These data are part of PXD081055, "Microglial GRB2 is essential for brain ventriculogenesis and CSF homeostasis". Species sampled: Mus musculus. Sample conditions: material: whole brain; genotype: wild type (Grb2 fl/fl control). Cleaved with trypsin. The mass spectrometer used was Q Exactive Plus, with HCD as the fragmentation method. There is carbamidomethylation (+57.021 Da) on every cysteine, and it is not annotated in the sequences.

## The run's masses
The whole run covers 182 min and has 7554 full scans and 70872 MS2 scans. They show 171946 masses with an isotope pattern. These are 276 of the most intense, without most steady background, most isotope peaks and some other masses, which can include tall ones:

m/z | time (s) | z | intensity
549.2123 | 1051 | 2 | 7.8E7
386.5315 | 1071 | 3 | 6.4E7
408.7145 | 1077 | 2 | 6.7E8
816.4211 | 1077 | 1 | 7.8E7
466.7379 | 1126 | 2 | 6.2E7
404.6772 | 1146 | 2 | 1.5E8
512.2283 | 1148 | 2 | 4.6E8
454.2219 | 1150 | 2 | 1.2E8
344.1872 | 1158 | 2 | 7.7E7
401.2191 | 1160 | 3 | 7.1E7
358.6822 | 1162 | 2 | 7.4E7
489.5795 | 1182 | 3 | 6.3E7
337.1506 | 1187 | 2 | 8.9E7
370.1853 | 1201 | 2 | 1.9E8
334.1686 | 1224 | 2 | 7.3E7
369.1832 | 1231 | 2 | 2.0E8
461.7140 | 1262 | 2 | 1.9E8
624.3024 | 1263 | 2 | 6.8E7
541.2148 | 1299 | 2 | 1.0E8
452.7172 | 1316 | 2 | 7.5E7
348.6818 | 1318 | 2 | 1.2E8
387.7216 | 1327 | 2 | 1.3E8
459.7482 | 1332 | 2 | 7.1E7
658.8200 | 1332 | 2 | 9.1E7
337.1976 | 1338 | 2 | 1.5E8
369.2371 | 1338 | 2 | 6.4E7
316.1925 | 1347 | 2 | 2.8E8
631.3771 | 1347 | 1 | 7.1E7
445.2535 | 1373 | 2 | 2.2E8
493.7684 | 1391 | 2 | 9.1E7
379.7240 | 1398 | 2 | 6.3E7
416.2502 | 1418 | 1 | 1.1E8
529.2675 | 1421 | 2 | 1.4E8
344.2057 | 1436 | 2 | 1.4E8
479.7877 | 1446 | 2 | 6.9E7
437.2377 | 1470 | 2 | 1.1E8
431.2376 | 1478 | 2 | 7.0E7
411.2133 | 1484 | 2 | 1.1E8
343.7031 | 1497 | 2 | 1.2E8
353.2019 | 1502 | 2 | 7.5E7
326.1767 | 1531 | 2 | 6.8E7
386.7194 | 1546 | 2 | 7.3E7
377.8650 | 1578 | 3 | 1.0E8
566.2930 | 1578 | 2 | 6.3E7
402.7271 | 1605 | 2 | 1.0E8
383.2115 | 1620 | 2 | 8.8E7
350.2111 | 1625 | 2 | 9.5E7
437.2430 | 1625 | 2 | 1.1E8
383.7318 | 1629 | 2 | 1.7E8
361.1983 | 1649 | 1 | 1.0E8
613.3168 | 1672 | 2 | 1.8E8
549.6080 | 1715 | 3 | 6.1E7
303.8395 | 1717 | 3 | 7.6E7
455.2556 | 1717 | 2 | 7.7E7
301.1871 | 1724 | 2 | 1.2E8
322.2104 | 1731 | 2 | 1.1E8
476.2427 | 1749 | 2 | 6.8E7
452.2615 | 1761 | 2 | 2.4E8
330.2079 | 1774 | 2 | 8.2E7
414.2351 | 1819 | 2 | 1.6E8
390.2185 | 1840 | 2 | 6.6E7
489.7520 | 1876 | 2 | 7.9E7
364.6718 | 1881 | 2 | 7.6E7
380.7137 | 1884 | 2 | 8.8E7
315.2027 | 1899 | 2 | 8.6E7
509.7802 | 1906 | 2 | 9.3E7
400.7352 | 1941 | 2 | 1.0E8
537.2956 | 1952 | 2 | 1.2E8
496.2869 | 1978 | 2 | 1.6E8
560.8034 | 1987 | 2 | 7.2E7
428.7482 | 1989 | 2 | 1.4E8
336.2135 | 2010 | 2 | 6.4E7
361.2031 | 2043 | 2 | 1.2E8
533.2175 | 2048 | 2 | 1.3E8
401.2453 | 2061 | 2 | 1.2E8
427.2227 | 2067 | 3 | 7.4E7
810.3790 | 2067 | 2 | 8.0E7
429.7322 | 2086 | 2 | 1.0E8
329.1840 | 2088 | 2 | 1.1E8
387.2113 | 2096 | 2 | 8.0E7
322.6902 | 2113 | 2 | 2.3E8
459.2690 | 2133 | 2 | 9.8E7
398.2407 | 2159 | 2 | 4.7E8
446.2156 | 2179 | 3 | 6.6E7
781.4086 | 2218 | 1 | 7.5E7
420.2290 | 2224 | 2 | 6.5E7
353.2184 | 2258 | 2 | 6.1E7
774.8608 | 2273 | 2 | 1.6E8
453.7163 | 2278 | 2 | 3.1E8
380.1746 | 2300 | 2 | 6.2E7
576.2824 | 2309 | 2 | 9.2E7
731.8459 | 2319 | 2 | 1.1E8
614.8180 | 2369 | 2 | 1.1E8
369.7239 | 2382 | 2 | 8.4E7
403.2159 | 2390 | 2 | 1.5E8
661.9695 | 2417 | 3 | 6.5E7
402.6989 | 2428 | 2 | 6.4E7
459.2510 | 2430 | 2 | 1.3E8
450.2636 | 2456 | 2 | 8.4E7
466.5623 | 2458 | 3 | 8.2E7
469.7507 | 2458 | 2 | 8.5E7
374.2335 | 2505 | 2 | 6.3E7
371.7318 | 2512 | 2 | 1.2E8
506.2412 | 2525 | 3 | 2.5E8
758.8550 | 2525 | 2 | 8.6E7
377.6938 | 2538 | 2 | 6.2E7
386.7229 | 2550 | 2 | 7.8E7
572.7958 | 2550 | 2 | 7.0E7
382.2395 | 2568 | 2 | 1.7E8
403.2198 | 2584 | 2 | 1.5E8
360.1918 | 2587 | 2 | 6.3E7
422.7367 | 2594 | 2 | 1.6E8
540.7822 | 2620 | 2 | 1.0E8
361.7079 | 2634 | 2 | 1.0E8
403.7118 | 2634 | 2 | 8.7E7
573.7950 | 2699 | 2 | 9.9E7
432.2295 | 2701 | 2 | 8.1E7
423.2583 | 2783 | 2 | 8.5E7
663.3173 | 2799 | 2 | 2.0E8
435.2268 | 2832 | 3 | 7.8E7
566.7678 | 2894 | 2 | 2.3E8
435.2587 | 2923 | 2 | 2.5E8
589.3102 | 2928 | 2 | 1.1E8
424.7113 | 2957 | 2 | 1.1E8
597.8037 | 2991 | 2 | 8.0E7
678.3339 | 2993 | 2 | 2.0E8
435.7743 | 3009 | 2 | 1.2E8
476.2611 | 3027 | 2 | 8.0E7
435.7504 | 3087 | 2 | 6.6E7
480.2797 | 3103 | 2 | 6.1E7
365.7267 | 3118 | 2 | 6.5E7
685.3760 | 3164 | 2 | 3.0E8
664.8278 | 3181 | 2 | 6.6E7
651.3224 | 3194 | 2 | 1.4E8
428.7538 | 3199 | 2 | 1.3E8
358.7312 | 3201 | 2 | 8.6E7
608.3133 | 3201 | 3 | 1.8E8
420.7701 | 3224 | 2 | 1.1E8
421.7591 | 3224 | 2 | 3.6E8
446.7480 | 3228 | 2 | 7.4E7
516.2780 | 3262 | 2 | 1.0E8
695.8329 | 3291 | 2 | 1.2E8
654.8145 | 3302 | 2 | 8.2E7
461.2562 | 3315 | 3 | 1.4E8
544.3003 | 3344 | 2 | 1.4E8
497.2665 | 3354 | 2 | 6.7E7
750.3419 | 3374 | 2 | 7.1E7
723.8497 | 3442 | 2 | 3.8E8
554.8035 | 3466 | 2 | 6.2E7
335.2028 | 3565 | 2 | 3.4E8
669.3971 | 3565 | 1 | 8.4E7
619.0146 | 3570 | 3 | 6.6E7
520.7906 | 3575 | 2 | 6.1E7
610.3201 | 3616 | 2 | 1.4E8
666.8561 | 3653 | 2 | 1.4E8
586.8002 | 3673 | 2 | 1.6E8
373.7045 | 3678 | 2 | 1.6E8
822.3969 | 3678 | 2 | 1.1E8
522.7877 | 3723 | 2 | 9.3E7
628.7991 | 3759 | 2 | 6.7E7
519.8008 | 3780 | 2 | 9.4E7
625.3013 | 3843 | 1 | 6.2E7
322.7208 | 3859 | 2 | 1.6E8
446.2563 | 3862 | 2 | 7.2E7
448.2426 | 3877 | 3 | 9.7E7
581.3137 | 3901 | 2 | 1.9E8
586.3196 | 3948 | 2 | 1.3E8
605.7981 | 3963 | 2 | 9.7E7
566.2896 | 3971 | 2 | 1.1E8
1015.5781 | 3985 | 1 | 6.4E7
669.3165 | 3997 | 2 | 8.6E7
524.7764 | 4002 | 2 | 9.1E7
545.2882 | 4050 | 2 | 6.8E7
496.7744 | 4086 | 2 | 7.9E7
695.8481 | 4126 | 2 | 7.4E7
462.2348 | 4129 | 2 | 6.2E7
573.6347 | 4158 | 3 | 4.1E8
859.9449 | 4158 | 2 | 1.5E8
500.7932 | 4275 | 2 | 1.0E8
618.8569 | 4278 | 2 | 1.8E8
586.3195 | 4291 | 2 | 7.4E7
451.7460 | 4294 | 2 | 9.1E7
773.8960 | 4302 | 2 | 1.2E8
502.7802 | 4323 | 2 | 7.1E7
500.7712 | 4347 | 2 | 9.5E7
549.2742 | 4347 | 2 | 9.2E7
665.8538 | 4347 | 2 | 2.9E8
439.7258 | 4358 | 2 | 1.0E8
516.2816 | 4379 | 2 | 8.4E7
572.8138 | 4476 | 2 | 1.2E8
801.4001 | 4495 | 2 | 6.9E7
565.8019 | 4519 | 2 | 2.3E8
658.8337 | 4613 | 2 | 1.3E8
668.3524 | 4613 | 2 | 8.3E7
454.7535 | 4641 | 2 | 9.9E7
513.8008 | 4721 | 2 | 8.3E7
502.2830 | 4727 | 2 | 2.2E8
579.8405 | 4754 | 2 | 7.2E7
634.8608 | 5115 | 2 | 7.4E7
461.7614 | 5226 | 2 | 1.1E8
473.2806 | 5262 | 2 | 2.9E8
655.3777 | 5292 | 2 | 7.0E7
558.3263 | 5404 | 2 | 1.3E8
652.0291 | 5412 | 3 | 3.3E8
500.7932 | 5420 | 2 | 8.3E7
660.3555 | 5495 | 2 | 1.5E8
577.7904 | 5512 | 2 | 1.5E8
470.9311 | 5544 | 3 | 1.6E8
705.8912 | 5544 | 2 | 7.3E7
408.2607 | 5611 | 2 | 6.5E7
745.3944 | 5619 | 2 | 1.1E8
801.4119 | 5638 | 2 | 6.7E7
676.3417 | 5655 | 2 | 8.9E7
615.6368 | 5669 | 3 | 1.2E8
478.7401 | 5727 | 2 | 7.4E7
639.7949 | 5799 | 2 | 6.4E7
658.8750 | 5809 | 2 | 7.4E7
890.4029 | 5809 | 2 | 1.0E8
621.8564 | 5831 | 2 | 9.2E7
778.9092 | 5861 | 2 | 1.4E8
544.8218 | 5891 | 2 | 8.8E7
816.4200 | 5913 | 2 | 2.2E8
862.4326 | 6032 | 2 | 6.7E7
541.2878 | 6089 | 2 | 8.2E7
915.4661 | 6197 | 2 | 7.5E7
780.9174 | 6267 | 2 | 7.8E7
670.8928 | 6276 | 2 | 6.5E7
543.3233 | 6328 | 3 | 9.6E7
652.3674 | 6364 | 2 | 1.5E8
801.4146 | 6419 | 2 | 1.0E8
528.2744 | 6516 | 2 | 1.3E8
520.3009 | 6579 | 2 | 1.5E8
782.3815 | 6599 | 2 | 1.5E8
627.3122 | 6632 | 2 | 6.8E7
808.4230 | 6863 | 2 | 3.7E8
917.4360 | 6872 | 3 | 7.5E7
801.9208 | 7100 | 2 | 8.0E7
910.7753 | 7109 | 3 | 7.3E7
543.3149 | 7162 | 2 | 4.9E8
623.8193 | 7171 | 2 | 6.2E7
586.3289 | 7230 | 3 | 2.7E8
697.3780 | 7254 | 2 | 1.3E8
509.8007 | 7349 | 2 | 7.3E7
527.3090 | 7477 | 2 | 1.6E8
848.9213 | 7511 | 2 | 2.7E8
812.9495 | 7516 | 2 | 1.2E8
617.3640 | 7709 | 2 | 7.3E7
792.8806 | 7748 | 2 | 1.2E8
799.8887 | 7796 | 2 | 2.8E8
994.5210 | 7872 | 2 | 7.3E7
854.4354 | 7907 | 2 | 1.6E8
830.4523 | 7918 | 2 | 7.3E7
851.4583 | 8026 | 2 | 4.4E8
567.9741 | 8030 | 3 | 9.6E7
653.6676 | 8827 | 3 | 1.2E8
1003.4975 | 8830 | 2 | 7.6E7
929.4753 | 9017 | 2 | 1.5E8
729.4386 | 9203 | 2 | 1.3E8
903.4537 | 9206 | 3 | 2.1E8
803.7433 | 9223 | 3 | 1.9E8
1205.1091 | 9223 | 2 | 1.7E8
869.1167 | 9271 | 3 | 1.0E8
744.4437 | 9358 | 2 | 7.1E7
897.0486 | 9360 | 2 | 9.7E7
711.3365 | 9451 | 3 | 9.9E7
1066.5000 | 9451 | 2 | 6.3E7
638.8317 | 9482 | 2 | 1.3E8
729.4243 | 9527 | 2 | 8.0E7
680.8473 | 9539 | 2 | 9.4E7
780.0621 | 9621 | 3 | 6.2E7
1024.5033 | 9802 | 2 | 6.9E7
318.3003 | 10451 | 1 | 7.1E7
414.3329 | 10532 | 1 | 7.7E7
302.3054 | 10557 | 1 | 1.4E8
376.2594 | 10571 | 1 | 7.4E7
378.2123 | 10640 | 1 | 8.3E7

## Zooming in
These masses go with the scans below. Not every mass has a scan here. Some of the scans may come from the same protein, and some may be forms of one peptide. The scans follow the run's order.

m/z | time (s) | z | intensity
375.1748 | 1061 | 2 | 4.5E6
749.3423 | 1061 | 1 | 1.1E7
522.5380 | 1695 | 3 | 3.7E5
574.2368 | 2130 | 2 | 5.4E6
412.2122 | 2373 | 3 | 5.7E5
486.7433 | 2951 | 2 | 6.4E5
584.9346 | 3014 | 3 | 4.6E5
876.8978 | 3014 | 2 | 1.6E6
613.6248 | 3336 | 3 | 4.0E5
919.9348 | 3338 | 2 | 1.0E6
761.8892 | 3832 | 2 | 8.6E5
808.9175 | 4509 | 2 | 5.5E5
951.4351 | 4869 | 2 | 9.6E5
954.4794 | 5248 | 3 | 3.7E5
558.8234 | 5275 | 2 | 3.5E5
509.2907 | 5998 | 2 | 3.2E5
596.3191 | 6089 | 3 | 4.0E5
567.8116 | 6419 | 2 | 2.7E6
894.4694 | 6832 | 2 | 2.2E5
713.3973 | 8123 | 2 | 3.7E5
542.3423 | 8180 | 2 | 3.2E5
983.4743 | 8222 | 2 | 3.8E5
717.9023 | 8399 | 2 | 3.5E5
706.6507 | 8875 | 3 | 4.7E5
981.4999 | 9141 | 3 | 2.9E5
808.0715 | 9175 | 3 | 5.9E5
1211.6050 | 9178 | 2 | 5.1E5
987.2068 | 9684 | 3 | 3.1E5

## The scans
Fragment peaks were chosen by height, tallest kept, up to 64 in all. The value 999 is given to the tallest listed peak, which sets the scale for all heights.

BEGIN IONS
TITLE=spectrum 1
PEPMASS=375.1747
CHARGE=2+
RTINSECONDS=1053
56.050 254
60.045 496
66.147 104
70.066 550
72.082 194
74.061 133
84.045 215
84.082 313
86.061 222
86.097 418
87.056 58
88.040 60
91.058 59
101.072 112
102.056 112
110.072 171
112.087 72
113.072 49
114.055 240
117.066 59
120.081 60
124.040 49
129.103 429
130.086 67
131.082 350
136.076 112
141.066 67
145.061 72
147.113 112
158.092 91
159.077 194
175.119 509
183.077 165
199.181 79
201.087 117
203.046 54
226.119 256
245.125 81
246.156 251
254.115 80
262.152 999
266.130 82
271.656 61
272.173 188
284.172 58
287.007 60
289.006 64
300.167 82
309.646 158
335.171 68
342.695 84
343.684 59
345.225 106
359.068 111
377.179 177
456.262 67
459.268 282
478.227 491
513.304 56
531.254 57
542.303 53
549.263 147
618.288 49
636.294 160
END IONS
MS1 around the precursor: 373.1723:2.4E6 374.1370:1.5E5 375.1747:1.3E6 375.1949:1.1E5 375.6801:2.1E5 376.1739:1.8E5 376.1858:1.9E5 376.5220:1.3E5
Ranked matches:
- (+42.01)-ASATDSR (very strong)
Protein: Ras-related protein Rab-3A (Rab3a, P63011)
Peak identities:
| m/z | ion |
|---|---|
| 175.12 | y1 |
| 262.15 | y2 |
| 377.18 | y3 |
| 478.23 | y4 |
| 549.26 | y5 |
| 636.29 | y6 |
| 114.06 | b1 |
| 201.09 | b2 |
| 158.09 | y1-17 |
| 245.13 | y2-17 |
| 531.25 | y5-18 |
| 266.13 | y5-18^2+ |
| 618.29 | y6-18 |
| 309.65 | y6-18^2+ |
| 183.08 | b2-18 |
| 254.12 | b3-18 |
| 86.06 | a1 |
| 60.05 | imm. S |
| 74.06 | imm. T |
| 88.04 | imm. D |
| 112.09 | imm. R-17 |

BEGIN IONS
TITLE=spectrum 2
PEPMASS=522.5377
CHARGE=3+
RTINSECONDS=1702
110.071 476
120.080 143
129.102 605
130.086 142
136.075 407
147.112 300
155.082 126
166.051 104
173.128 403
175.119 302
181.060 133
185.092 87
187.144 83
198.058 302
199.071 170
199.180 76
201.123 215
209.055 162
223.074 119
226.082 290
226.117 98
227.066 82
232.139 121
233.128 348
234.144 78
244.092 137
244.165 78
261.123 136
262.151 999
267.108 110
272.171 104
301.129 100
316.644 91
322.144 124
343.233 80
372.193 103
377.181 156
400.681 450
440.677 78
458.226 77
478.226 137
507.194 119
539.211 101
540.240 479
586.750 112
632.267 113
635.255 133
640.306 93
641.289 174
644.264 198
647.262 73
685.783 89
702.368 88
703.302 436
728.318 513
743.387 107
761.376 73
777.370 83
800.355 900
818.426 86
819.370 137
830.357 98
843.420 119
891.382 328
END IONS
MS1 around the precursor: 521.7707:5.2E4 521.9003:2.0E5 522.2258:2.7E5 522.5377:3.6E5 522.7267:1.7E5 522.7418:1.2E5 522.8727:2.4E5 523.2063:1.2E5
Ranked matches:
- MM(+15.99)N(+0.98)GSHYSYSESR (weak)
- M(+15.99)MN(+0.98)GSHYSYSESR (weak)
The site of the modification is ambiguous.
Protein: Parkinson disease protein 7 homolog (Park7, Q99LX0)
Peak identities for the first candidate:
| m/z | ion |
|---|---|
| 175.12 | y1 |
| 262.15 | y2 |
| 478.23 | y4 |
| 641.29 | y5 |
| 728.32 | y6 |
| 891.38 | y7 |
| 586.75 | y10^2+ |
| 644.26 | y11^2+ |
| 635.26 | y11-18^2+ |
| 110.07 | imm. H |
| 136.08 | imm. Y |

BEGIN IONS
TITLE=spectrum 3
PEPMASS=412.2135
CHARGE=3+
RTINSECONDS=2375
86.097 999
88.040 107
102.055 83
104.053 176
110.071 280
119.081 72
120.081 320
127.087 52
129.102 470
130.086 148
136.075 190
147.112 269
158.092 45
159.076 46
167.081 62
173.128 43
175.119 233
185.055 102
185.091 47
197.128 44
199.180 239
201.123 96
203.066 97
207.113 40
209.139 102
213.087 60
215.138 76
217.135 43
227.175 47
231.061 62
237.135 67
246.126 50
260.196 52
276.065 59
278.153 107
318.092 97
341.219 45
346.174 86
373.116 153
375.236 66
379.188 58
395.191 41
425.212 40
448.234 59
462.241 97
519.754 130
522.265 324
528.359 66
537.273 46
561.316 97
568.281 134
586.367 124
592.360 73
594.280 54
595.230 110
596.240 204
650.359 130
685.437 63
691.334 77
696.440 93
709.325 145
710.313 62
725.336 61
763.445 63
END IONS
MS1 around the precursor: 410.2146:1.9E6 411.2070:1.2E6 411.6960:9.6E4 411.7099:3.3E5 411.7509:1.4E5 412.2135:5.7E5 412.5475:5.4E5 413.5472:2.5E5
Ranked matches:
- VPDCIKPSYR (very strong)
Protein: Jouberin (Ahi1, Q8K3E5)
Peak identities:
| m/z | ion |
|---|---|
| 175.12 | y1 |
| 425.21 | y3 |
| 522.27 | y4 |
| 650.36 | y5 |
| 763.45 | y6 |
| 462.24 | y7^2+ |
| 519.75 | y8^2+ |
| 568.28 | y9^2+ |
| 379.19 | y9^3+ |
| 197.13 | b2 |
| 158.09 | y1-17 |
| 373.12 | internal PDC |
| 86.10 | imm. L/I |
| 88.04 | imm. D |
| 136.08 | imm. Y |

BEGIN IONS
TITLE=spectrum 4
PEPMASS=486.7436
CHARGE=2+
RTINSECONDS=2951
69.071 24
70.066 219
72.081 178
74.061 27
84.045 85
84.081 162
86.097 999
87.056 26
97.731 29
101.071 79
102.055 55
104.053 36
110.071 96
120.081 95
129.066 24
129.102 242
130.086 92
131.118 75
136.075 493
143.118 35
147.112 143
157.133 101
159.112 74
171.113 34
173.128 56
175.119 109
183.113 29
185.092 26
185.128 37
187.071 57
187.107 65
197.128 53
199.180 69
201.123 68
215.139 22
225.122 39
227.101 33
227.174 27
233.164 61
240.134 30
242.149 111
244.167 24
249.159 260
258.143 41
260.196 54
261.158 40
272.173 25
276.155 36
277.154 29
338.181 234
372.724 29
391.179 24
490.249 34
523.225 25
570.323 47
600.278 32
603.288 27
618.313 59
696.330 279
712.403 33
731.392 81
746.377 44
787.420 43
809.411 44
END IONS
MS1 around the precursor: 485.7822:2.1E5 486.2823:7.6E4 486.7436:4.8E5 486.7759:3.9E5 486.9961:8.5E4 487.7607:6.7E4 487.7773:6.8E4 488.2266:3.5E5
Ranked matches:
- YLGSVDYR (strong)
Protein: Phosphofurin acidic cluster sorting protein 2 (Pacs2, Q3V3Q7)
Peak identities:
| m/z | ion |
|---|---|
| 175.12 | y1 |
| 338.18 | y2 |
| 696.33 | y6 |
| 809.41 | y7 |
| 277.15 | b2 |
| 249.16 | a2 |
| 143.12 | internal LG-28 |
| 159.11 | internal SV-28 |
| 171.11 | internal LG |
| 187.11 | internal SV |
| 240.13 | internal LGS-18 |
| 258.14 | internal LGS |
| 72.08 | imm. V |
| 86.10 | imm. L/I |
| 136.08 | imm. Y |

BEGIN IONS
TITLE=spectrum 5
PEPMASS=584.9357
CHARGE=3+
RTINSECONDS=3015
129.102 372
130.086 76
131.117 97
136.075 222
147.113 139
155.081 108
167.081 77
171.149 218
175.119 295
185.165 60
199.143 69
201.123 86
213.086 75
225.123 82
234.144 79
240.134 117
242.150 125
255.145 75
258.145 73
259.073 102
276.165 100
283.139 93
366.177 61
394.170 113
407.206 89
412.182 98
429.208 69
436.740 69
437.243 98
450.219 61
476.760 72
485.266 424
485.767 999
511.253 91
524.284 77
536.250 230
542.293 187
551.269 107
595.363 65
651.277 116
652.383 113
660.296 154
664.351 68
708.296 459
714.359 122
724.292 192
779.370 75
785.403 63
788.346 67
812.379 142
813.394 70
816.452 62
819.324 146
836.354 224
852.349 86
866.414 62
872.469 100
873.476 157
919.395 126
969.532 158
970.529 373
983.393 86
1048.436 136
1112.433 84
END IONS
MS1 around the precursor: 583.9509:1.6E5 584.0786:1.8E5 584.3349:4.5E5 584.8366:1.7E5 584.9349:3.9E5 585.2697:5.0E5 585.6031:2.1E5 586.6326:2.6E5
Ranked matches:
- IQGGSVVEM(+15.99)QGDEMTR (very strong)
Protein: Isocitrate dehydrogenase [NADP] cytoplasmic (Idh1, O88844)
Peak identities:
| m/z | ion |
|---|---|
| 175.12 | y1 |
| 276.17 | y2 |
| 407.21 | y3 |
| 536.25 | y4 |
| 651.28 | y5 |
| 708.30 | y6 |
| 836.35 | y7 |
| 983.39 | y8 |
| 1112.43 | y9 |
| 242.15 | b2 |
| 542.29 | b6 |
| 819.32 | y7-17 |
| 919.40 | y8-64 |
| 1048.44 | y9-64 |
| 225.12 | b2-17 |
| 524.28 | b6-18 |

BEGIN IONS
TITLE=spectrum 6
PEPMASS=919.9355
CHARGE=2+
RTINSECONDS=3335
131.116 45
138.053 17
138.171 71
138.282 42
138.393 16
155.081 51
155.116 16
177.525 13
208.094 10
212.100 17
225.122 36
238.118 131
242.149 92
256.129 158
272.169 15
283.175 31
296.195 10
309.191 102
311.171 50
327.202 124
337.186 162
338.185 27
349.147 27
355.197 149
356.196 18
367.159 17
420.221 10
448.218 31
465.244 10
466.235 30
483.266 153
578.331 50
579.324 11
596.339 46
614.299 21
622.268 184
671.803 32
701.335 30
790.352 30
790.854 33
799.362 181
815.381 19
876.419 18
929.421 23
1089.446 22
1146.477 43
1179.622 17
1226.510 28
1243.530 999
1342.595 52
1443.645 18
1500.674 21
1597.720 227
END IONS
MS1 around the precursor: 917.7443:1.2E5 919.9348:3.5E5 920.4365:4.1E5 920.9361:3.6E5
Ranked matches:
- IQPGTVPGCNNSMPGGPR (very strong)
Protein: Phospholipid phosphatase-related protein type 4 (Plppr4, Q7TME0)
Peak identities:
| m/z | ion |
|---|---|
| 272.17 | y2 |
| 483.27 | y5 |
| 614.30 | y6 |
| 701.34 | y7 |
| 815.38 | y8 |
| 929.42 | y9 |
| 1089.45 | y10 |
| 1146.48 | y11 |
| 1243.53 | y12 |
| 622.27 | y12^2+ |
| 1342.60 | y13 |
| 671.80 | y13^2+ |
| 1443.65 | y14 |
| 1500.67 | y15 |
| 1597.72 | y16 |
| 799.36 | y16^2+ |
| 242.15 | b2 |
| 596.34 | b6 |
| 466.24 | y5-17 |
| 1226.51 | y12-17 |
| 790.35 | y16-18^2+ |
| 790.85 | y16-17^2+ |
| 225.12 | b2-17 |
| 578.33 | b6-18 |
| 155.08 | internal PG |
| 212.10 | internal PGG |
| 238.12 | internal PGT-18 |
| 256.13 | internal PGT |
| 355.20 | internal PGTV |

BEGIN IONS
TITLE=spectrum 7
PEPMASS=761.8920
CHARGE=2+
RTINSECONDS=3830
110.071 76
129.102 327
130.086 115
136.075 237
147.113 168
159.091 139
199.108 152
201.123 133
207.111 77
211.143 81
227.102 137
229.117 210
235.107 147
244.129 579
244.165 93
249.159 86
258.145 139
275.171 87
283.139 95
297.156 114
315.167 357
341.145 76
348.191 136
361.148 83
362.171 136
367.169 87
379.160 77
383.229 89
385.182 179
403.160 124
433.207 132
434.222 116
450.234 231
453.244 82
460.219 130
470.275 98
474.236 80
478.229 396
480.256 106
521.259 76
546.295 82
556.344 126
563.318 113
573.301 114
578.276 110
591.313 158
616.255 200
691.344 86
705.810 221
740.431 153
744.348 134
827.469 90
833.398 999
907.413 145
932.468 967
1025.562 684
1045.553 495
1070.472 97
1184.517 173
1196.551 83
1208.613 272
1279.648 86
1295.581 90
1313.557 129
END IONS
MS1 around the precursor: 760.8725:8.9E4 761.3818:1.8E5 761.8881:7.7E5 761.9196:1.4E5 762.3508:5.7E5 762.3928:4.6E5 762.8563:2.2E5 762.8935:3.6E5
Ranked matches:
- SGVAYIVAPSGSTADK (very strong)
Protein: Bifunctional purine biosynthesis protein ATIC (Atic, Q9CWJ9)
Peak identities:
| m/z | ion |
|---|---|
| 147.11 | y1 |
| 434.22 | y4 |
| 521.26 | y5 |
| 578.28 | y6 |
| 833.40 | y9 |
| 932.47 | y10 |
| 1045.55 | y11 |
| 1208.61 | y12 |
| 1279.65 | y13 |
| 244.13 | b3 |
| 315.17 | b4 |
| 478.23 | b5 |
| 591.31 | b6 |
| 129.10 | y1-18 |
| 130.09 | y1-17 |
| 744.35 | y8-18 |
| 297.16 | b4-18 |
| 460.22 | b5-18 |
| 573.30 | b6-18 |
| 450.23 | a5 |
| 563.32 | a6 |
| 207.11 | internal AY-28 |
| 235.11 | internal AY |
| 348.19 | internal AYI |
| 136.08 | imm. Y |
Probably mixed in: LPENYTDETWQK (2+), giving b2 211.14, y2 275.17, y5 691.34, y7 907.41, y8 1070.47, y9 1184.52, y10 1313.56

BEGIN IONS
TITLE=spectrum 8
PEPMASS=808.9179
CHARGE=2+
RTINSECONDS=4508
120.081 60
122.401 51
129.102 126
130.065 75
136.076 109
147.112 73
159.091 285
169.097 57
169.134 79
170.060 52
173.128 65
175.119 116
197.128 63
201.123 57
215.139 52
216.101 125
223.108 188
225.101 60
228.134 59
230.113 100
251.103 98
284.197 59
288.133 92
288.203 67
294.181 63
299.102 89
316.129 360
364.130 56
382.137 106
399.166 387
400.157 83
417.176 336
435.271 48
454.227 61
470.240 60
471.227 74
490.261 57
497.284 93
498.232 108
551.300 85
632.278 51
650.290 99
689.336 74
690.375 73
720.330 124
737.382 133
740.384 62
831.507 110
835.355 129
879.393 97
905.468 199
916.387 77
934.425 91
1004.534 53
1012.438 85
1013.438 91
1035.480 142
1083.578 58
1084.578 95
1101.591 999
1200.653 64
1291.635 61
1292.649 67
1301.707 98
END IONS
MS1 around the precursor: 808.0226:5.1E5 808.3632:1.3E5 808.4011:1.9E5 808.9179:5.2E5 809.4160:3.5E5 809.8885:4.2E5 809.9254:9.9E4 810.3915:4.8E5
Ranked matches:
- WETVPVSQSLQTNK (very strong)
Protein: Vacuolar protein-sorting-associated protein 36 (Vps36, Q91XD6)
Peak identities:
| m/z | ion |
|---|---|
| 147.11 | y1 |
| 490.26 | y4 |
| 690.38 | y6 |
| 905.47 | y8 |
| 1004.53 | y9 |
| 1101.59 | y10 |
| 551.30 | y10^2+ |
| 1200.65 | y11 |
| 1301.71 | y12 |
| 316.13 | b2 |
| 417.18 | b3 |
| 129.10 | y1-18 |
| 1083.58 | y10-18 |
| 399.17 | b3-18 |
| 498.23 | b4-18 |
| 288.13 | a2 |
| 169.13 | internal VP-28 |
| 173.13 | internal TV-28 |
| 197.13 | internal VP |
| 201.12 | internal TV |
| 230.11 | internal QT |
| 159.09 | imm. W |

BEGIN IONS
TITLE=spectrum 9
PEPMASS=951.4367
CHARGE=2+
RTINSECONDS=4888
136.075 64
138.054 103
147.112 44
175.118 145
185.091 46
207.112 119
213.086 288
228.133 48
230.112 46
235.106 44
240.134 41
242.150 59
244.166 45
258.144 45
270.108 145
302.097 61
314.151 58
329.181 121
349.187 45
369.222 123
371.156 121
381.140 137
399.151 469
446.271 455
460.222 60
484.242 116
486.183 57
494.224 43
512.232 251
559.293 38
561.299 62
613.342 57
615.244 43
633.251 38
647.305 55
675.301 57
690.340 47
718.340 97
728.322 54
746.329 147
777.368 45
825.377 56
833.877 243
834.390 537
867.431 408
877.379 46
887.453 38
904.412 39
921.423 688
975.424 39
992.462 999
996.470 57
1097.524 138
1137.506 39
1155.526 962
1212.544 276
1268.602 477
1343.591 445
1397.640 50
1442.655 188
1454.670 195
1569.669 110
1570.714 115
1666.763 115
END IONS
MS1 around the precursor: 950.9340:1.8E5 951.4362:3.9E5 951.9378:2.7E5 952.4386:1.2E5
Ranked matches:
- MSLQVMDTEPEGQSPPR (very strong)
Protein: Phospholipid phosphatase-related protein type 4 (Plppr4, Q7TME0)
Peak identities:
| m/z | ion |
|---|---|
| 175.12 | y1 |
| 369.22 | y3 |
| 867.43 | y8 |
| 996.47 | y9 |
| 1097.52 | y10 |
| 1212.54 | y11 |
| 1343.59 | y12 |
| 1442.66 | y13 |
| 1570.71 | y14 |
| 460.22 | b4 |
| 559.29 | b5 |
| 690.34 | b6 |
| 1666.76 | y15-17 |
| 833.88 | y15-17^2+ |
| 314.15 | b3-18 |
| 329.18 | internal SLQ |
Probably mixed in: FSPDGELYASGSEDGTLR (2+), giving b2 235.11, y4 446.27, y5 561.30, b6 633.25, b7 746.33, y7 777.37, y8 834.39, y9 921.42, y10 992.46, y11 1155.53, y12 1268.60, y14 1454.67

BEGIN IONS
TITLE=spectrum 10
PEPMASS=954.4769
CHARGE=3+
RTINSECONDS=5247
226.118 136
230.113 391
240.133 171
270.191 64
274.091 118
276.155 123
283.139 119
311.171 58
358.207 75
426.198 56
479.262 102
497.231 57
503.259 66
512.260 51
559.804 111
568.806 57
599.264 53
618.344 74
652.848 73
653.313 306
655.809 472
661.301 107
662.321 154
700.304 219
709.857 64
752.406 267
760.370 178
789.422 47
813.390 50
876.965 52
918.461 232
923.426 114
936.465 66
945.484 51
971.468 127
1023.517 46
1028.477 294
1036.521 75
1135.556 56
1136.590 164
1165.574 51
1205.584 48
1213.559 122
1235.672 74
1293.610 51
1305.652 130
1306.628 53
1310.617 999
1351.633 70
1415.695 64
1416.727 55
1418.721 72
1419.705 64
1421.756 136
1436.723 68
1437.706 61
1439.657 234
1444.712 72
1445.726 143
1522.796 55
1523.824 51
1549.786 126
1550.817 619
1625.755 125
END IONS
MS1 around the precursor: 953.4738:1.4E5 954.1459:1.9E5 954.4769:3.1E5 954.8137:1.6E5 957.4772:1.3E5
Ranked matches:
- LRPAEGQPSSLVSVEPGQGGTITTCYR with an M+1 precursor (very strong)
Protein: Kinesin-like protein KIFC2 (Kifc2, O08672)
Peak identities:
| m/z | ion |
|---|---|
| 599.26 | y4 |
| 700.30 | y5 |
| 813.39 | y6 |
| 971.47 | y8 |
| 1028.48 | y9 |
| 1213.56 | y11 |
| 1310.62 | y12 |
| 655.81 | y12^2+ |
| 1439.66 | y13 |
| 1625.76 | y15 |
| 270.19 | b2 |
| 752.41 | b7 |
| 1023.52 | b10 |
| 512.26 | b10^2+ |
| 1136.59 | b11 |
| 568.81 | b11^2+ |
| 1235.67 | b12 |
| 618.34 | b12^2+ |
| 1421.76 | b14 |
| 1550.82 | b15 |
| 945.48 | b19^2+ |
| 1293.61 | y12-17 |
| 918.46 | b9-18 |
| 503.26 | b10-18^2+ |
| 559.80 | b11-18^2+ |
| 652.85 | b13-18^2+ |
| 226.12 | internal QP |
| 283.14 | internal GQP |

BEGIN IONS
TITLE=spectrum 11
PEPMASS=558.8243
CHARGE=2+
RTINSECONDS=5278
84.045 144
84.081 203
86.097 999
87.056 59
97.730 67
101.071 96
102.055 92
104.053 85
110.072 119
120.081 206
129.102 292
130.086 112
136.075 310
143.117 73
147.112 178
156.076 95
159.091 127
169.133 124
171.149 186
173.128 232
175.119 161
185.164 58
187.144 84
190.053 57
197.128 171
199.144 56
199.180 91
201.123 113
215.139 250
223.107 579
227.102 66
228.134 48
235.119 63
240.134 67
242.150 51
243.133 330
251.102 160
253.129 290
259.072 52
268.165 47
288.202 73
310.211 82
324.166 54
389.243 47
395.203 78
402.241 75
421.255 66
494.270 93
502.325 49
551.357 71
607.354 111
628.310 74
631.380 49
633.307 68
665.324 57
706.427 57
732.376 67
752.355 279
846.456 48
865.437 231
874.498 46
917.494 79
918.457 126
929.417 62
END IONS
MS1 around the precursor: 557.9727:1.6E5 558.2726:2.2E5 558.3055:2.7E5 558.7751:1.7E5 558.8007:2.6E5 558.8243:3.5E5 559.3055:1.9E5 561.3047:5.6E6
Ranked matches:
- LEAPVLVAAPH (very strong)
Protein: Lysophospholipid acyltransferase LPCAT4 (Lpcat4, Q6NVG1)
Peak identities:
| m/z | ion |
|---|---|
| 156.08 | y1 |
| 253.13 | y2 |
| 324.17 | y3 |
| 395.20 | y4 |
| 494.27 | y5 |
| 607.35 | y6 |
| 706.43 | y7 |
| 402.24 | y8^2+ |
| 243.13 | b2 |
| 235.12 | y2-18 |
| 215.14 | a2 |
| 240.13 | internal AAP |
| 242.15 | internal VAA |
| 268.17 | internal APV |
| 310.21 | internal PVL |
| 551.36 | internal PVLVAA |
| 84.05 | imm. E-18 |
| 86.10 | imm. L/I |
| 102.06 | imm. E |
| 110.07 | imm. H |

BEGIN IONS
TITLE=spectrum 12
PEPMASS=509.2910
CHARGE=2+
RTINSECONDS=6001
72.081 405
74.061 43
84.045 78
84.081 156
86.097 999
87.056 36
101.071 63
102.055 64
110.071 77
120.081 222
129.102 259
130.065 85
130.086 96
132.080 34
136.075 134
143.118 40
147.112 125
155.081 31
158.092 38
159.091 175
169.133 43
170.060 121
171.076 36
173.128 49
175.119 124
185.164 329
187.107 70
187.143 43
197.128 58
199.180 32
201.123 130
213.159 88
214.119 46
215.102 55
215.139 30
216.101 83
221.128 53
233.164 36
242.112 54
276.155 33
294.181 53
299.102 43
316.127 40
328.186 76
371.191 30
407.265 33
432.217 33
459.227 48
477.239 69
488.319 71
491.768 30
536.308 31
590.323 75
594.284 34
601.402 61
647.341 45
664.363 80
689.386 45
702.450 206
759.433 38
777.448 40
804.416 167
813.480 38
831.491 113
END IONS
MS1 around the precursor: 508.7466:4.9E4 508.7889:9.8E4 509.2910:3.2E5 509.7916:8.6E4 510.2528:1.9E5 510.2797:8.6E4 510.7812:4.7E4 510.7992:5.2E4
Ranked matches:
- WETLLTVR (very strong)
Protein: Protein Aster-B (Gramd1b, Q80TI0)
Peak identities:
| m/z | ion |
|---|---|
| 175.12 | y1 |
| 488.32 | y4 |
| 601.40 | y5 |
| 702.45 | y6 |
| 831.49 | y7 |
| 316.13 | b2 |
| 158.09 | y1-17 |
| 813.48 | y7-18 |
| 72.08 | imm. V |
| 74.06 | imm. T |
| 84.05 | imm. E-18 |
| 86.10 | imm. L/I |
| 102.06 | imm. E |
| 159.09 | imm. W |

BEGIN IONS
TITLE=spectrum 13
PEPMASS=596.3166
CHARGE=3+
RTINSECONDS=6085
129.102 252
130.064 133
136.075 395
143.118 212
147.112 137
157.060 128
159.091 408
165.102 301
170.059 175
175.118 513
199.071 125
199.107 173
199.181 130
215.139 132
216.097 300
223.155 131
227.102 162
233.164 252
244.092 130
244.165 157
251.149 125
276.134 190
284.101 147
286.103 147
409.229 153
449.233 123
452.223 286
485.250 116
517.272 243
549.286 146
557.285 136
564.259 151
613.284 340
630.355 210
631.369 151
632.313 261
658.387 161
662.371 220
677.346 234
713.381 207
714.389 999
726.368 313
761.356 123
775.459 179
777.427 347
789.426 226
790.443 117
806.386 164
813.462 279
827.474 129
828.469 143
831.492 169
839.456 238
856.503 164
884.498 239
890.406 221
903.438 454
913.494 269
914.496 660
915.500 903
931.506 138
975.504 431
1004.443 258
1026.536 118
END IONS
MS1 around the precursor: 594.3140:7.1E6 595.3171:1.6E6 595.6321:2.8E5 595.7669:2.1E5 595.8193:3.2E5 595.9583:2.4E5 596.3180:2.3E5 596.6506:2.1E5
Ranked matches:
- RPLFAEVAPELDASGSK (very strong)
Protein: Melanoma-associated antigen E1 (Magee1, Q6PCZ4)
Peak identities:
| m/z | ion |
|---|---|
| 147.11 | y1 |
| 449.23 | y5 |
| 564.26 | y6 |
| 677.35 | y7 |
| 806.39 | y8 |
| 903.44 | y9 |
| 452.22 | y9^2+ |
| 714.39 | b6 |
| 813.46 | b7 |
| 884.50 | b8 |
| 129.10 | y1-18 |
| 175.12 | b3-18^2+ |
| 856.50 | a8 |
| 216.10 | internal ASG |
| 613.28 | internal PELDAS |

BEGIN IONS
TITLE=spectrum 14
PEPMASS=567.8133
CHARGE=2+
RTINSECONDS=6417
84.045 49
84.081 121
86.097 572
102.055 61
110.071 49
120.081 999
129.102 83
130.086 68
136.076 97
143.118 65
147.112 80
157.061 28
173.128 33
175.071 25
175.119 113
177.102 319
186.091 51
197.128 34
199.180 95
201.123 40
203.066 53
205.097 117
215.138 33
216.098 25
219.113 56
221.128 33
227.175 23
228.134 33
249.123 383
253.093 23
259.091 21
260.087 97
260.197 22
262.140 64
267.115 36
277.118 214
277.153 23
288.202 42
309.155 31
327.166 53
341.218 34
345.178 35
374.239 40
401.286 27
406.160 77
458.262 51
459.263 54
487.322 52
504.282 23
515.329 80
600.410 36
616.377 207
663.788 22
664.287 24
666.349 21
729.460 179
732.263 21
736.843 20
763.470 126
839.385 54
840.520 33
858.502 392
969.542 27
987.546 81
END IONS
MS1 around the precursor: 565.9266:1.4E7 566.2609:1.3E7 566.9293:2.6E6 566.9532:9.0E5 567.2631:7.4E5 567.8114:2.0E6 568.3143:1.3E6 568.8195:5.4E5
Ranked matches:
- FEELTNLIR (very strong)
Protein: Eukaryotic translation initiation factor 3 subunit C (Eif3c, Q8R1B4)
Peak identities:
| m/z | ion |
|---|---|
| 175.12 | y1 |
| 288.20 | y2 |
| 401.29 | y3 |
| 515.33 | y4 |
| 616.38 | y5 |
| 729.46 | y6 |
| 858.50 | y7 |
| 987.55 | y8 |
| 277.12 | b2 |
| 406.16 | b3 |
| 969.54 | y8-18 |
| 249.12 | a2 |
| 197.13 | internal LT-18 |
| 199.18 | internal LI-28 |
| 215.14 | internal LT |
| 216.10 | internal TN |
| 227.18 | internal LI |
| 228.13 | internal NL |
| 259.09 | internal EE |
| 341.22 | internal NLI |
| 84.05 | imm. E-18 |
| 86.10 | imm. L/I |
| 102.06 | imm. E |
| 120.08 | imm. F |
Probably mixed in: SDGIYIINLK (2+), giving y1 147.11, b2 203.07, b3 260.09, y2 260.20, y3 374.24, y4 487.32, y5 600.41, y6 763.47

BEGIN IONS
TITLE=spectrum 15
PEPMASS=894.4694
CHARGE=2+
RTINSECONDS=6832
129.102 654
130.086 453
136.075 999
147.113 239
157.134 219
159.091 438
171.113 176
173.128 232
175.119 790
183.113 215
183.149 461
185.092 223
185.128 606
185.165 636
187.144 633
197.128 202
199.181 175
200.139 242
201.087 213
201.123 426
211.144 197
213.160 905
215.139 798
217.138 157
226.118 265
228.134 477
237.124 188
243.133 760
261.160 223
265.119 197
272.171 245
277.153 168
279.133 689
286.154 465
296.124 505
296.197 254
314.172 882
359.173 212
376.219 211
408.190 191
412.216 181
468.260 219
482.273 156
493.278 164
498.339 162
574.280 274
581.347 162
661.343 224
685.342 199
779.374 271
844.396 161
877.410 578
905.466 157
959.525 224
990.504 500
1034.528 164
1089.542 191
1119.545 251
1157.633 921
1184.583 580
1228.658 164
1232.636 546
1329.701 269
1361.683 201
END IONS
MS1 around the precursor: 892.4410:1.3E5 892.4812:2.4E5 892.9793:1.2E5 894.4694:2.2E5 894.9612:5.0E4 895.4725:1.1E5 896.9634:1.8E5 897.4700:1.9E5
Ranked matches:
- LAELELELSEGDITQK (very strong)
Protein: Disco-interacting protein 2 homolog B (Dip2b, Q3UH60) (or a close relative)
Peak identities:
| m/z | ion |
|---|---|
| 147.11 | y1 |
| 376.22 | y3 |
| 661.34 | y6 |
| 877.41 | y8 |
| 990.50 | y9 |
| 1119.55 | y10 |
| 1232.64 | y11 |
| 1361.68 | y12 |
| 185.13 | b2 |
| 314.17 | b3 |
| 1184.58 | b11 |
| 129.10 | y1-18 |
| 130.09 | y1-17 |
| 157.13 | a2 |

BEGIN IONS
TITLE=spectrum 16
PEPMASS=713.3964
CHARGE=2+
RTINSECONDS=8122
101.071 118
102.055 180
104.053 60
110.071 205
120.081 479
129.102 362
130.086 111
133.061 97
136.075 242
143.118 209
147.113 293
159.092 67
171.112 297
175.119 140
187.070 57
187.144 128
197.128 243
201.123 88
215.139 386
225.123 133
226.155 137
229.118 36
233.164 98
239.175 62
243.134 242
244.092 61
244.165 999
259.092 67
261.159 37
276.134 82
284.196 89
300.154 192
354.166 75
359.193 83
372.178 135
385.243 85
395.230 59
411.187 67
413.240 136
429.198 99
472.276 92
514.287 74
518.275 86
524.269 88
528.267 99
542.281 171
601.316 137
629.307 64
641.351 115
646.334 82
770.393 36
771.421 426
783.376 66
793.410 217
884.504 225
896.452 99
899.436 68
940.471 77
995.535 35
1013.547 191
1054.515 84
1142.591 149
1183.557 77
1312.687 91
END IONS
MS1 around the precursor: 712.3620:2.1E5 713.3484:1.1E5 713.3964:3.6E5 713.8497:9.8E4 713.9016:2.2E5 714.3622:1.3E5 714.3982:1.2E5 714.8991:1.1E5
Ranked matches:
- LGLEELGIELDPK (very strong)
Protein: Dihydrolipoyl dehydrogenase, mitochondrial (Dld, O08749)
Peak identities:
| m/z | ion |
|---|---|
| 147.11 | y1 |
| 244.17 | y2 |
| 359.19 | y3 |
| 472.28 | y4 |
| 601.32 | y5 |
| 771.42 | y7 |
| 884.50 | y8 |
| 1013.55 | y9 |
| 1142.59 | y10 |
| 1312.69 | y12 |
| 171.11 | b2 |
| 284.20 | b3 |
| 413.24 | b4 |
| 542.28 | b5 |
| 129.10 | y1-18 |
| 130.09 | y1-17 |
| 226.16 | y2-18 |
| 995.54 | y9-18 |
| 395.23 | b4-18 |
| 524.27 | b5-18 |
| 143.12 | a2 |
| 385.24 | a4 |
| 514.29 | a5 |
| 201.12 | internal LD-28 |
| 215.14 | internal LE-28 |
| 225.12 | internal LE-18 |
| 229.12 | internal LD |
| 243.13 | internal LE |
| 259.09 | internal EE |
| 300.15 | internal GLE |
| 354.17 | internal LEE-18 |
| 372.18 | internal LEE |
| 429.20 | internal GLEE |
| 102.06 | imm. E |

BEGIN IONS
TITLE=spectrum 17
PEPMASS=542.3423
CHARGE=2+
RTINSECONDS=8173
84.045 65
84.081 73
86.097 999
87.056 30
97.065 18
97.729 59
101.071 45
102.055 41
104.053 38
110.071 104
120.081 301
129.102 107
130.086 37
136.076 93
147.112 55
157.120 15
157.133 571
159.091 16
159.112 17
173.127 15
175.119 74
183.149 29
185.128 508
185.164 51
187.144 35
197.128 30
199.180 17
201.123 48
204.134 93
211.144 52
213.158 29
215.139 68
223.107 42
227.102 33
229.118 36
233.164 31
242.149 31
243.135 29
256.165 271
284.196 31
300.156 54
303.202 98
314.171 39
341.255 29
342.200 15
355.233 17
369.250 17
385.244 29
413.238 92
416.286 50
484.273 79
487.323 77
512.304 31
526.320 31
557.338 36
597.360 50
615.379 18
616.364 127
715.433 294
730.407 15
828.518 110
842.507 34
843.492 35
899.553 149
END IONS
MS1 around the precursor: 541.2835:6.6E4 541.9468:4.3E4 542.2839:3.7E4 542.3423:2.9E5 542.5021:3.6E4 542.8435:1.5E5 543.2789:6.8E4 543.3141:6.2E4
Ranked matches:
- ALAIVEALVGK (very strong)
Protein: Parkinson disease protein 7 homolog (Park7, Q99LX0)
Peak identities:
| m/z | ion |
|---|---|
| 147.11 | y1 |
| 204.13 | y2 |
| 303.20 | y3 |
| 416.29 | y4 |
| 487.32 | y5 |
| 616.36 | y6 |
| 715.43 | y7 |
| 828.52 | y8 |
| 899.55 | y9 |
| 185.13 | b2 |
| 256.17 | b3 |
| 369.25 | b4 |
| 597.36 | b6 |
| 129.10 | y1-18 |
| 130.09 | y1-17 |
| 157.13 | a2 |
| 341.26 | a4 |
| 185.16 | internal IV-28 |
| 201.12 | internal VE-28 |
| 213.16 | internal IV |
| 229.12 | internal VE |
| 284.20 | internal AIV |
| 300.16 | internal VEA |
| 314.17 | internal EAL |
| 342.20 | internal IVE |
| 413.24 | internal AIVE |
| 84.05 | imm. E-18 |
| 84.08 | imm. K-17 |
| 86.10 | imm. L/I |
| 102.06 | imm. E |

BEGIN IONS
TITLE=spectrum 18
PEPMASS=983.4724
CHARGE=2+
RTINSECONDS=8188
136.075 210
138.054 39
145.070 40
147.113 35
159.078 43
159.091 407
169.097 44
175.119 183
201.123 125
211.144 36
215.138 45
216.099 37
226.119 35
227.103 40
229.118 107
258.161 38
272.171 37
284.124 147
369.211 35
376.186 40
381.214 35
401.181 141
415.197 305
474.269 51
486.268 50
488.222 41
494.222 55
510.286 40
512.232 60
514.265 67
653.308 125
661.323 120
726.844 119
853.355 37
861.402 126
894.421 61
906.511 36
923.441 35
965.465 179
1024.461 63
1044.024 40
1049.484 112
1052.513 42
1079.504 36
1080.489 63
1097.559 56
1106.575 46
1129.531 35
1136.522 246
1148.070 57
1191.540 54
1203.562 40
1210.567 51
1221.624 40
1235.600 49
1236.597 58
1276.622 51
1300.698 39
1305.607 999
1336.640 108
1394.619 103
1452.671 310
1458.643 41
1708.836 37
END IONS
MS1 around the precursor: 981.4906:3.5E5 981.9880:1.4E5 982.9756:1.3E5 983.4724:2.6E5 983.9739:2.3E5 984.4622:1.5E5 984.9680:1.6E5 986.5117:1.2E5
Ranked matches:
- LDWVFPQDASQEEVFR (very strong)
Protein: Kinesin-like protein KIFC2 (Kifc2, O08672)
Peak identities:
| m/z | ion |
|---|---|
| 175.12 | y1 |
| 894.42 | y7 |
| 965.47 | y8 |
| 1080.49 | y9 |
| 1305.61 | y11 |
| 653.31 | y11^2+ |
| 1452.67 | y12 |
| 726.84 | y12^2+ |
| 229.12 | b2 |
| 415.20 | b3 |
| 514.27 | b4 |
| 1191.54 | y10-17 |
| 201.12 | a2 |
| 486.27 | a4 |
| 216.10 | internal SQ |
| 226.12 | internal PQ |
| 376.19 | internal EVF |
| 401.18 | internal DWV |
| 159.09 | imm. W |

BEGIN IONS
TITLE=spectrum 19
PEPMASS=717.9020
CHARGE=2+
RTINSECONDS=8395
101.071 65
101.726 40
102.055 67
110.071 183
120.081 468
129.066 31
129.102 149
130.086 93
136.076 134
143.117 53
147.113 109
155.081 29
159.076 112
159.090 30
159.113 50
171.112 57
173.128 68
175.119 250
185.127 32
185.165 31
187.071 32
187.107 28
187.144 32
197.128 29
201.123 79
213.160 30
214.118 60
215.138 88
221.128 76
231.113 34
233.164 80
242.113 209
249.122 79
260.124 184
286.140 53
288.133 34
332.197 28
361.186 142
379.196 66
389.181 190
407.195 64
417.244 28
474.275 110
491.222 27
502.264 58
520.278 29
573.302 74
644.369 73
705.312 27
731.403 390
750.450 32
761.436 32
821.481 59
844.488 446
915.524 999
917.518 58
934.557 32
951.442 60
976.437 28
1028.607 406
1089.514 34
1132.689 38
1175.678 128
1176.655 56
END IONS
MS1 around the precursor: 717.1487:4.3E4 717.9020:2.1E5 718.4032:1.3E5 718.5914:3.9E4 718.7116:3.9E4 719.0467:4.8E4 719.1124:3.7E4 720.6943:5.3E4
Ranked matches:
- TGTFIALSNILER (very strong)
Protein: Receptor-type tyrosine-protein phosphatase epsilon (Ptpre, P49446)
Peak identities:
| m/z | ion |
|---|---|
| 175.12 | y1 |
| 417.24 | y3 |
| 644.37 | y5 |
| 731.40 | y6 |
| 844.49 | y7 |
| 915.52 | y8 |
| 1028.61 | y9 |
| 1175.68 | y10 |
| 159.08 | b2 |
| 260.12 | b3 |
| 407.20 | b4 |
| 520.28 | b5 |
| 242.11 | b3-18 |
| 389.18 | b4-18 |
| 502.26 | b5-18 |
| 573.30 | b6-18 |
| 379.20 | a4 |
| 173.13 | internal LS-28 |
| 185.13 | internal IA |
| 201.12 | internal LS |
| 221.13 | internal TF-28 |
| 231.11 | internal TF-18 |
| 249.12 | internal TF |
| 332.20 | internal FIA |
| 102.06 | imm. E |
| 120.08 | imm. F |

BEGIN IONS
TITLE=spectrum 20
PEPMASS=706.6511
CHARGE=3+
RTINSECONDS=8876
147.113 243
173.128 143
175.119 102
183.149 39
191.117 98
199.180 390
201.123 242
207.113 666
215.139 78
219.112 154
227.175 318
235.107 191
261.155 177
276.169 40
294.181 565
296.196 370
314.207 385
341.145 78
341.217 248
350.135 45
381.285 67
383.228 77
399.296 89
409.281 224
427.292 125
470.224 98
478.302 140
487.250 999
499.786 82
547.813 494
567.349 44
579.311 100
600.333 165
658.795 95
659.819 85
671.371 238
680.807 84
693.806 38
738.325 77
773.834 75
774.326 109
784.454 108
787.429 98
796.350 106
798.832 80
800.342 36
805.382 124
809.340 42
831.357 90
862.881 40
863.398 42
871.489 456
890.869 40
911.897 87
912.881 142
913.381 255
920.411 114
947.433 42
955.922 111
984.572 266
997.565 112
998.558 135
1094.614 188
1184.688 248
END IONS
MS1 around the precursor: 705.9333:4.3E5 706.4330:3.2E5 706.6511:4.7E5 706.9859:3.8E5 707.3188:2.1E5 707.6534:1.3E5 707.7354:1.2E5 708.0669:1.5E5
Ranked matches: no confident match

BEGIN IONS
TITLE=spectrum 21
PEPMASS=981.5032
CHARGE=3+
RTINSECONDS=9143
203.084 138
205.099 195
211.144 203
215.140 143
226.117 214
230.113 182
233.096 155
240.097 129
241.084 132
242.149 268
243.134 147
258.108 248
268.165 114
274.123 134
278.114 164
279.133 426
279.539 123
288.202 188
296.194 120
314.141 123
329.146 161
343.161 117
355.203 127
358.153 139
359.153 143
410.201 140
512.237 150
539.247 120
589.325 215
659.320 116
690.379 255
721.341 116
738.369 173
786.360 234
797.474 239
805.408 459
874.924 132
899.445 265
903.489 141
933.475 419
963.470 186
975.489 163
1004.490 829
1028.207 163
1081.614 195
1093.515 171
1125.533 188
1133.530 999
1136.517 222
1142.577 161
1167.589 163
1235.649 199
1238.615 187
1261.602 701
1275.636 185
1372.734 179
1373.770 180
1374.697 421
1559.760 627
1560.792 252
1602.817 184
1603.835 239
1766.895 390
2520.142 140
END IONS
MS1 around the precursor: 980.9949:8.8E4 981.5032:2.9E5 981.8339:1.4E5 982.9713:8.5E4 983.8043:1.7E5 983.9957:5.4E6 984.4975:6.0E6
Ranked matches:
- LSQEEAGALLELQGQLQEAQDTTEALR with an M+1 precursor (strong)
Protein: Kinesin-like protein KIFC2 (Kifc2, O08672)
Peak identities:
| m/z | ion |
|---|---|
| 288.20 | y2 |
| 589.33 | y5 |
| 690.38 | y6 |
| 805.41 | y7 |
| 933.48 | y8 |
| 1004.49 | y9 |
| 1133.53 | y10 |
| 1261.60 | y11 |
| 1374.70 | y12 |
| 1559.76 | y14 |
| 1142.58 | y21^2+ |
| 786.36 | b8 |
| 899.45 | b9 |
| 975.49 | p-17^3+ |
| 215.14 | internal LE-28 |
| 230.11 | internal QE-28 |
| 240.10 | internal QE-18 |
| 242.15 | internal LQ |
| 243.13 | internal LE |
| 258.11 | internal QE |
| 329.15 | internal QEA |

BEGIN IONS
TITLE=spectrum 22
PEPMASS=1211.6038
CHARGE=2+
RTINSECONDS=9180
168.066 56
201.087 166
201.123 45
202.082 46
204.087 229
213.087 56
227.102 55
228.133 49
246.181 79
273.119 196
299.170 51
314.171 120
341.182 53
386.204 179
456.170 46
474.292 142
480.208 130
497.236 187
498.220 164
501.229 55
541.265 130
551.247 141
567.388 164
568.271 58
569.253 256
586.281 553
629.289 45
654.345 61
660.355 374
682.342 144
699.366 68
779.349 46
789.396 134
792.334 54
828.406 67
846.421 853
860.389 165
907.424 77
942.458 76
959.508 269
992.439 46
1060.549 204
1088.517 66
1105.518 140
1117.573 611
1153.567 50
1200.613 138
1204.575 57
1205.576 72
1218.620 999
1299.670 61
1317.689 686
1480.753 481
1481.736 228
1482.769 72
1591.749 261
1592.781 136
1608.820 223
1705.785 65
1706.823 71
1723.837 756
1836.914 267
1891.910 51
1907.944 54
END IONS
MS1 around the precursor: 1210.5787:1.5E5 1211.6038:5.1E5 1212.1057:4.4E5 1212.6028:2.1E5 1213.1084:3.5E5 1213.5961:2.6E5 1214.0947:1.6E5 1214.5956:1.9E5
Ranked matches:
- AEISNAIDQYVTGTIGEGEDLVK (very strong)
Protein: Bifunctional purine biosynthesis protein ATIC (Atic, Q9CWJ9)
Peak identities:
| m/z | ion |
|---|---|
| 246.18 | y2 |
| 474.29 | y4 |
| 660.36 | y6 |
| 789.40 | y7 |
| 846.42 | y8 |
| 959.51 | y9 |
| 1060.55 | y10 |
| 1117.57 | y11 |
| 1218.62 | y12 |
| 1317.69 | y13 |
| 1480.75 | y14 |
| 1608.82 | y15 |
| 1723.84 | y16 |
| 1836.91 | y17 |
| 1907.94 | y18 |
| 201.09 | b2 |
| 314.17 | b3 |
| 586.28 | b6 |
| 699.37 | b7 |
| 942.46 | b9 |
| 1105.52 | b10 |
| 1204.58 | b11 |
| 828.41 | y8-18 |
| 1200.61 | y12-18 |
| 1299.67 | y13-18 |
| 1706.82 | y16-17 |
| 497.24 | b5-18 |
| 498.22 | b5-17 |
| 568.27 | b6-18 |
| 569.25 | b6-17 |
| 682.34 | b7-17 |
| 201.12 | internal IS |
| 202.08 | internal SN |
| 273.12 | internal SNA |
| 299.17 | internal NAI |
| 386.20 | internal ISNA |
| 1205.58 | b11 isotope |

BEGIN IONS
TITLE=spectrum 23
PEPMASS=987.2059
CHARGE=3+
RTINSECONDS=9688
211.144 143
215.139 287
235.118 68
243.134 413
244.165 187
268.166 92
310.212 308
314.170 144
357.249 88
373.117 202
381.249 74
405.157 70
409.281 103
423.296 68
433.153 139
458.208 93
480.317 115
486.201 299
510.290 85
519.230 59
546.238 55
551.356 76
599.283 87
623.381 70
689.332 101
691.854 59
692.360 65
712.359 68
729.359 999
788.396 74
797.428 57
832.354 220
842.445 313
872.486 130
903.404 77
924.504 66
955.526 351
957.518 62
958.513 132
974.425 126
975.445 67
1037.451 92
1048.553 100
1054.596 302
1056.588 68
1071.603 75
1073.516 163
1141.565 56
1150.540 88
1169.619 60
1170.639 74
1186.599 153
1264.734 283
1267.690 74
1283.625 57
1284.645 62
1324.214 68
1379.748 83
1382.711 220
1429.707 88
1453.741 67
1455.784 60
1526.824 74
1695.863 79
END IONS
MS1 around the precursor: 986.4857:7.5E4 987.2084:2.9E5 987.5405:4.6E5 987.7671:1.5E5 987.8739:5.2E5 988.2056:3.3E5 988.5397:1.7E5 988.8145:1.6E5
Ranked matches:
- LEAPVLVAAPHSTFFDPIVLLPCDLPK (very strong)
Protein: Lysophospholipid acyltransferase LPCAT4 (Lpcat4, Q6NVG1)
Peak identities:
| m/z | ion |
|---|---|
| 244.17 | y2 |
| 357.25 | y3 |
| 729.36 | y6 |
| 842.45 | y7 |
| 955.53 | y8 |
| 1054.60 | y9 |
| 1264.73 | y11 |
| 1379.75 | y12 |
| 1526.82 | y13 |
| 1048.55 | y18^2+ |
| 243.13 | b2 |
| 314.17 | b3 |
| 510.29 | b5 |
| 623.38 | b6 |
| 1695.86 | b16 |
| 215.14 | a2 |
| 211.14 | internal PI |
| 235.12 | internal PH |
| 268.17 | internal APV |
| 310.21 | internal PVL |
| 373.12 | internal PCD |
| 381.25 | internal APVL |
| 409.28 | internal PVLV |
| 423.30 | internal PIVL |
| 480.32 | internal PVLVA |
| 486.20 | internal LPCD |
| 551.36 | internal PVLVAA |

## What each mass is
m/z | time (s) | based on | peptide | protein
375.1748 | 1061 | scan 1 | (+42.01)-ASATDSR | Rab3a
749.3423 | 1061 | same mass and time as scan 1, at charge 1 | (+42.01)-ASATDSR | Rab3a
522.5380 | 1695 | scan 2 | MM(+15.99)N(+0.98)GSHYSYSESR (site uncertain) | Park7
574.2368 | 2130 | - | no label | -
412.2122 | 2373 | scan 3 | VPDCIKPSYR | Ahi1
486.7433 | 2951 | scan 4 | YLGSVDYR | Pacs2
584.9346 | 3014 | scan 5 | IQGGSVVEM(+15.99)QGDEMTR | Idh1
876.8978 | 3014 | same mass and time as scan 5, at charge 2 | IQGGSVVEM(+15.99)QGDEMTR | Idh1
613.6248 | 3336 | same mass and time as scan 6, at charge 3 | IQPGTVPGCNNSMPGGPR | Plppr4
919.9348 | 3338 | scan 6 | IQPGTVPGCNNSMPGGPR | Plppr4
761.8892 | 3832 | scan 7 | SGVAYIVAPSGSTADK | Atic
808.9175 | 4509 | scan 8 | WETVPVSQSLQTNK | Vps36
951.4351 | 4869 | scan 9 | MSLQVMDTEPEGQSPPR | Plppr4
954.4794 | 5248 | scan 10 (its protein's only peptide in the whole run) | LRPAEGQPSSLVSVEPGQGGTITTCYR with an M+1 precursor | Kifc2 (rests on one peptide)
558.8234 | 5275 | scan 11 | LEAPVLVAAPH | Lpcat4
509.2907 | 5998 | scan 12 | WETLLTVR | Gramd1b
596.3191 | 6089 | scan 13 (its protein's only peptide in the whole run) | RPLFAEVAPELDASGSK | Magee1 (rests on one peptide)
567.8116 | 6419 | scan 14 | FEELTNLIR | Eif3c
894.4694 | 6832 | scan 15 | LAELELELSEGDITQK | Dip2b (or a close relative)
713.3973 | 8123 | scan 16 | LGLEELGIELDPK | Dld
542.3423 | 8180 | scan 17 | ALAIVEALVGK | Park7
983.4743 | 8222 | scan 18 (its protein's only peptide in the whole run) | LDWVFPQDASQEEVFR | Kifc2 (rests on one peptide)
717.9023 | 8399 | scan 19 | TGTFIALSNILER | Ptpre
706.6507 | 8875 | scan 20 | no label | -
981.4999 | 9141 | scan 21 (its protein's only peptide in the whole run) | LSQEEAGALLELQGQLQEAQDTTEALR with an M+1 precursor | Kifc2 (rests on one peptide)
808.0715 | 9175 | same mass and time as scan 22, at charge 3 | AEISNAIDQYVTGTIGEGEDLVK | Atic
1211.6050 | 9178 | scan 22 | AEISNAIDQYVTGTIGEGEDLVK | Atic
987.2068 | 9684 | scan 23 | LEAPVLVAAPHSTFFDPIVLLPCDLPK | Lpcat4

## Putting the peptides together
- Scans 2 and 17: 2 peptides of Parkinson disease protein 7 homolog (Park7, Q99LX0). These scans cover residues 133-145 and 165-175 of its 189 residues.
- Scans 6 and 9: 2 peptides of Phospholipid phosphatase-related protein type 4 (Plppr4, Q7TME0). These scans cover residues 461-477 and 506-523 of its 766 residues.
- Scans 7 and 22: 2 peptides of Bifunctional purine biosynthesis protein ATIC (Atic, Q9CWJ9). These scans cover residues 485-507 and 554-569 of its 592 residues.
- Scans 10, 18 and 21: 3 peptides of Kinesin-like protein KIFC2 (Kifc2, O08672). These scans cover residues 268-294, 416-442 and 450-465 of its 792 residues.
- Scans 11 and 23: 2 peptides of Lysophospholipid acyltransferase LPCAT4 (Lpcat4, Q6NVG1). These scans cover residues 119-145 of its 524 residues.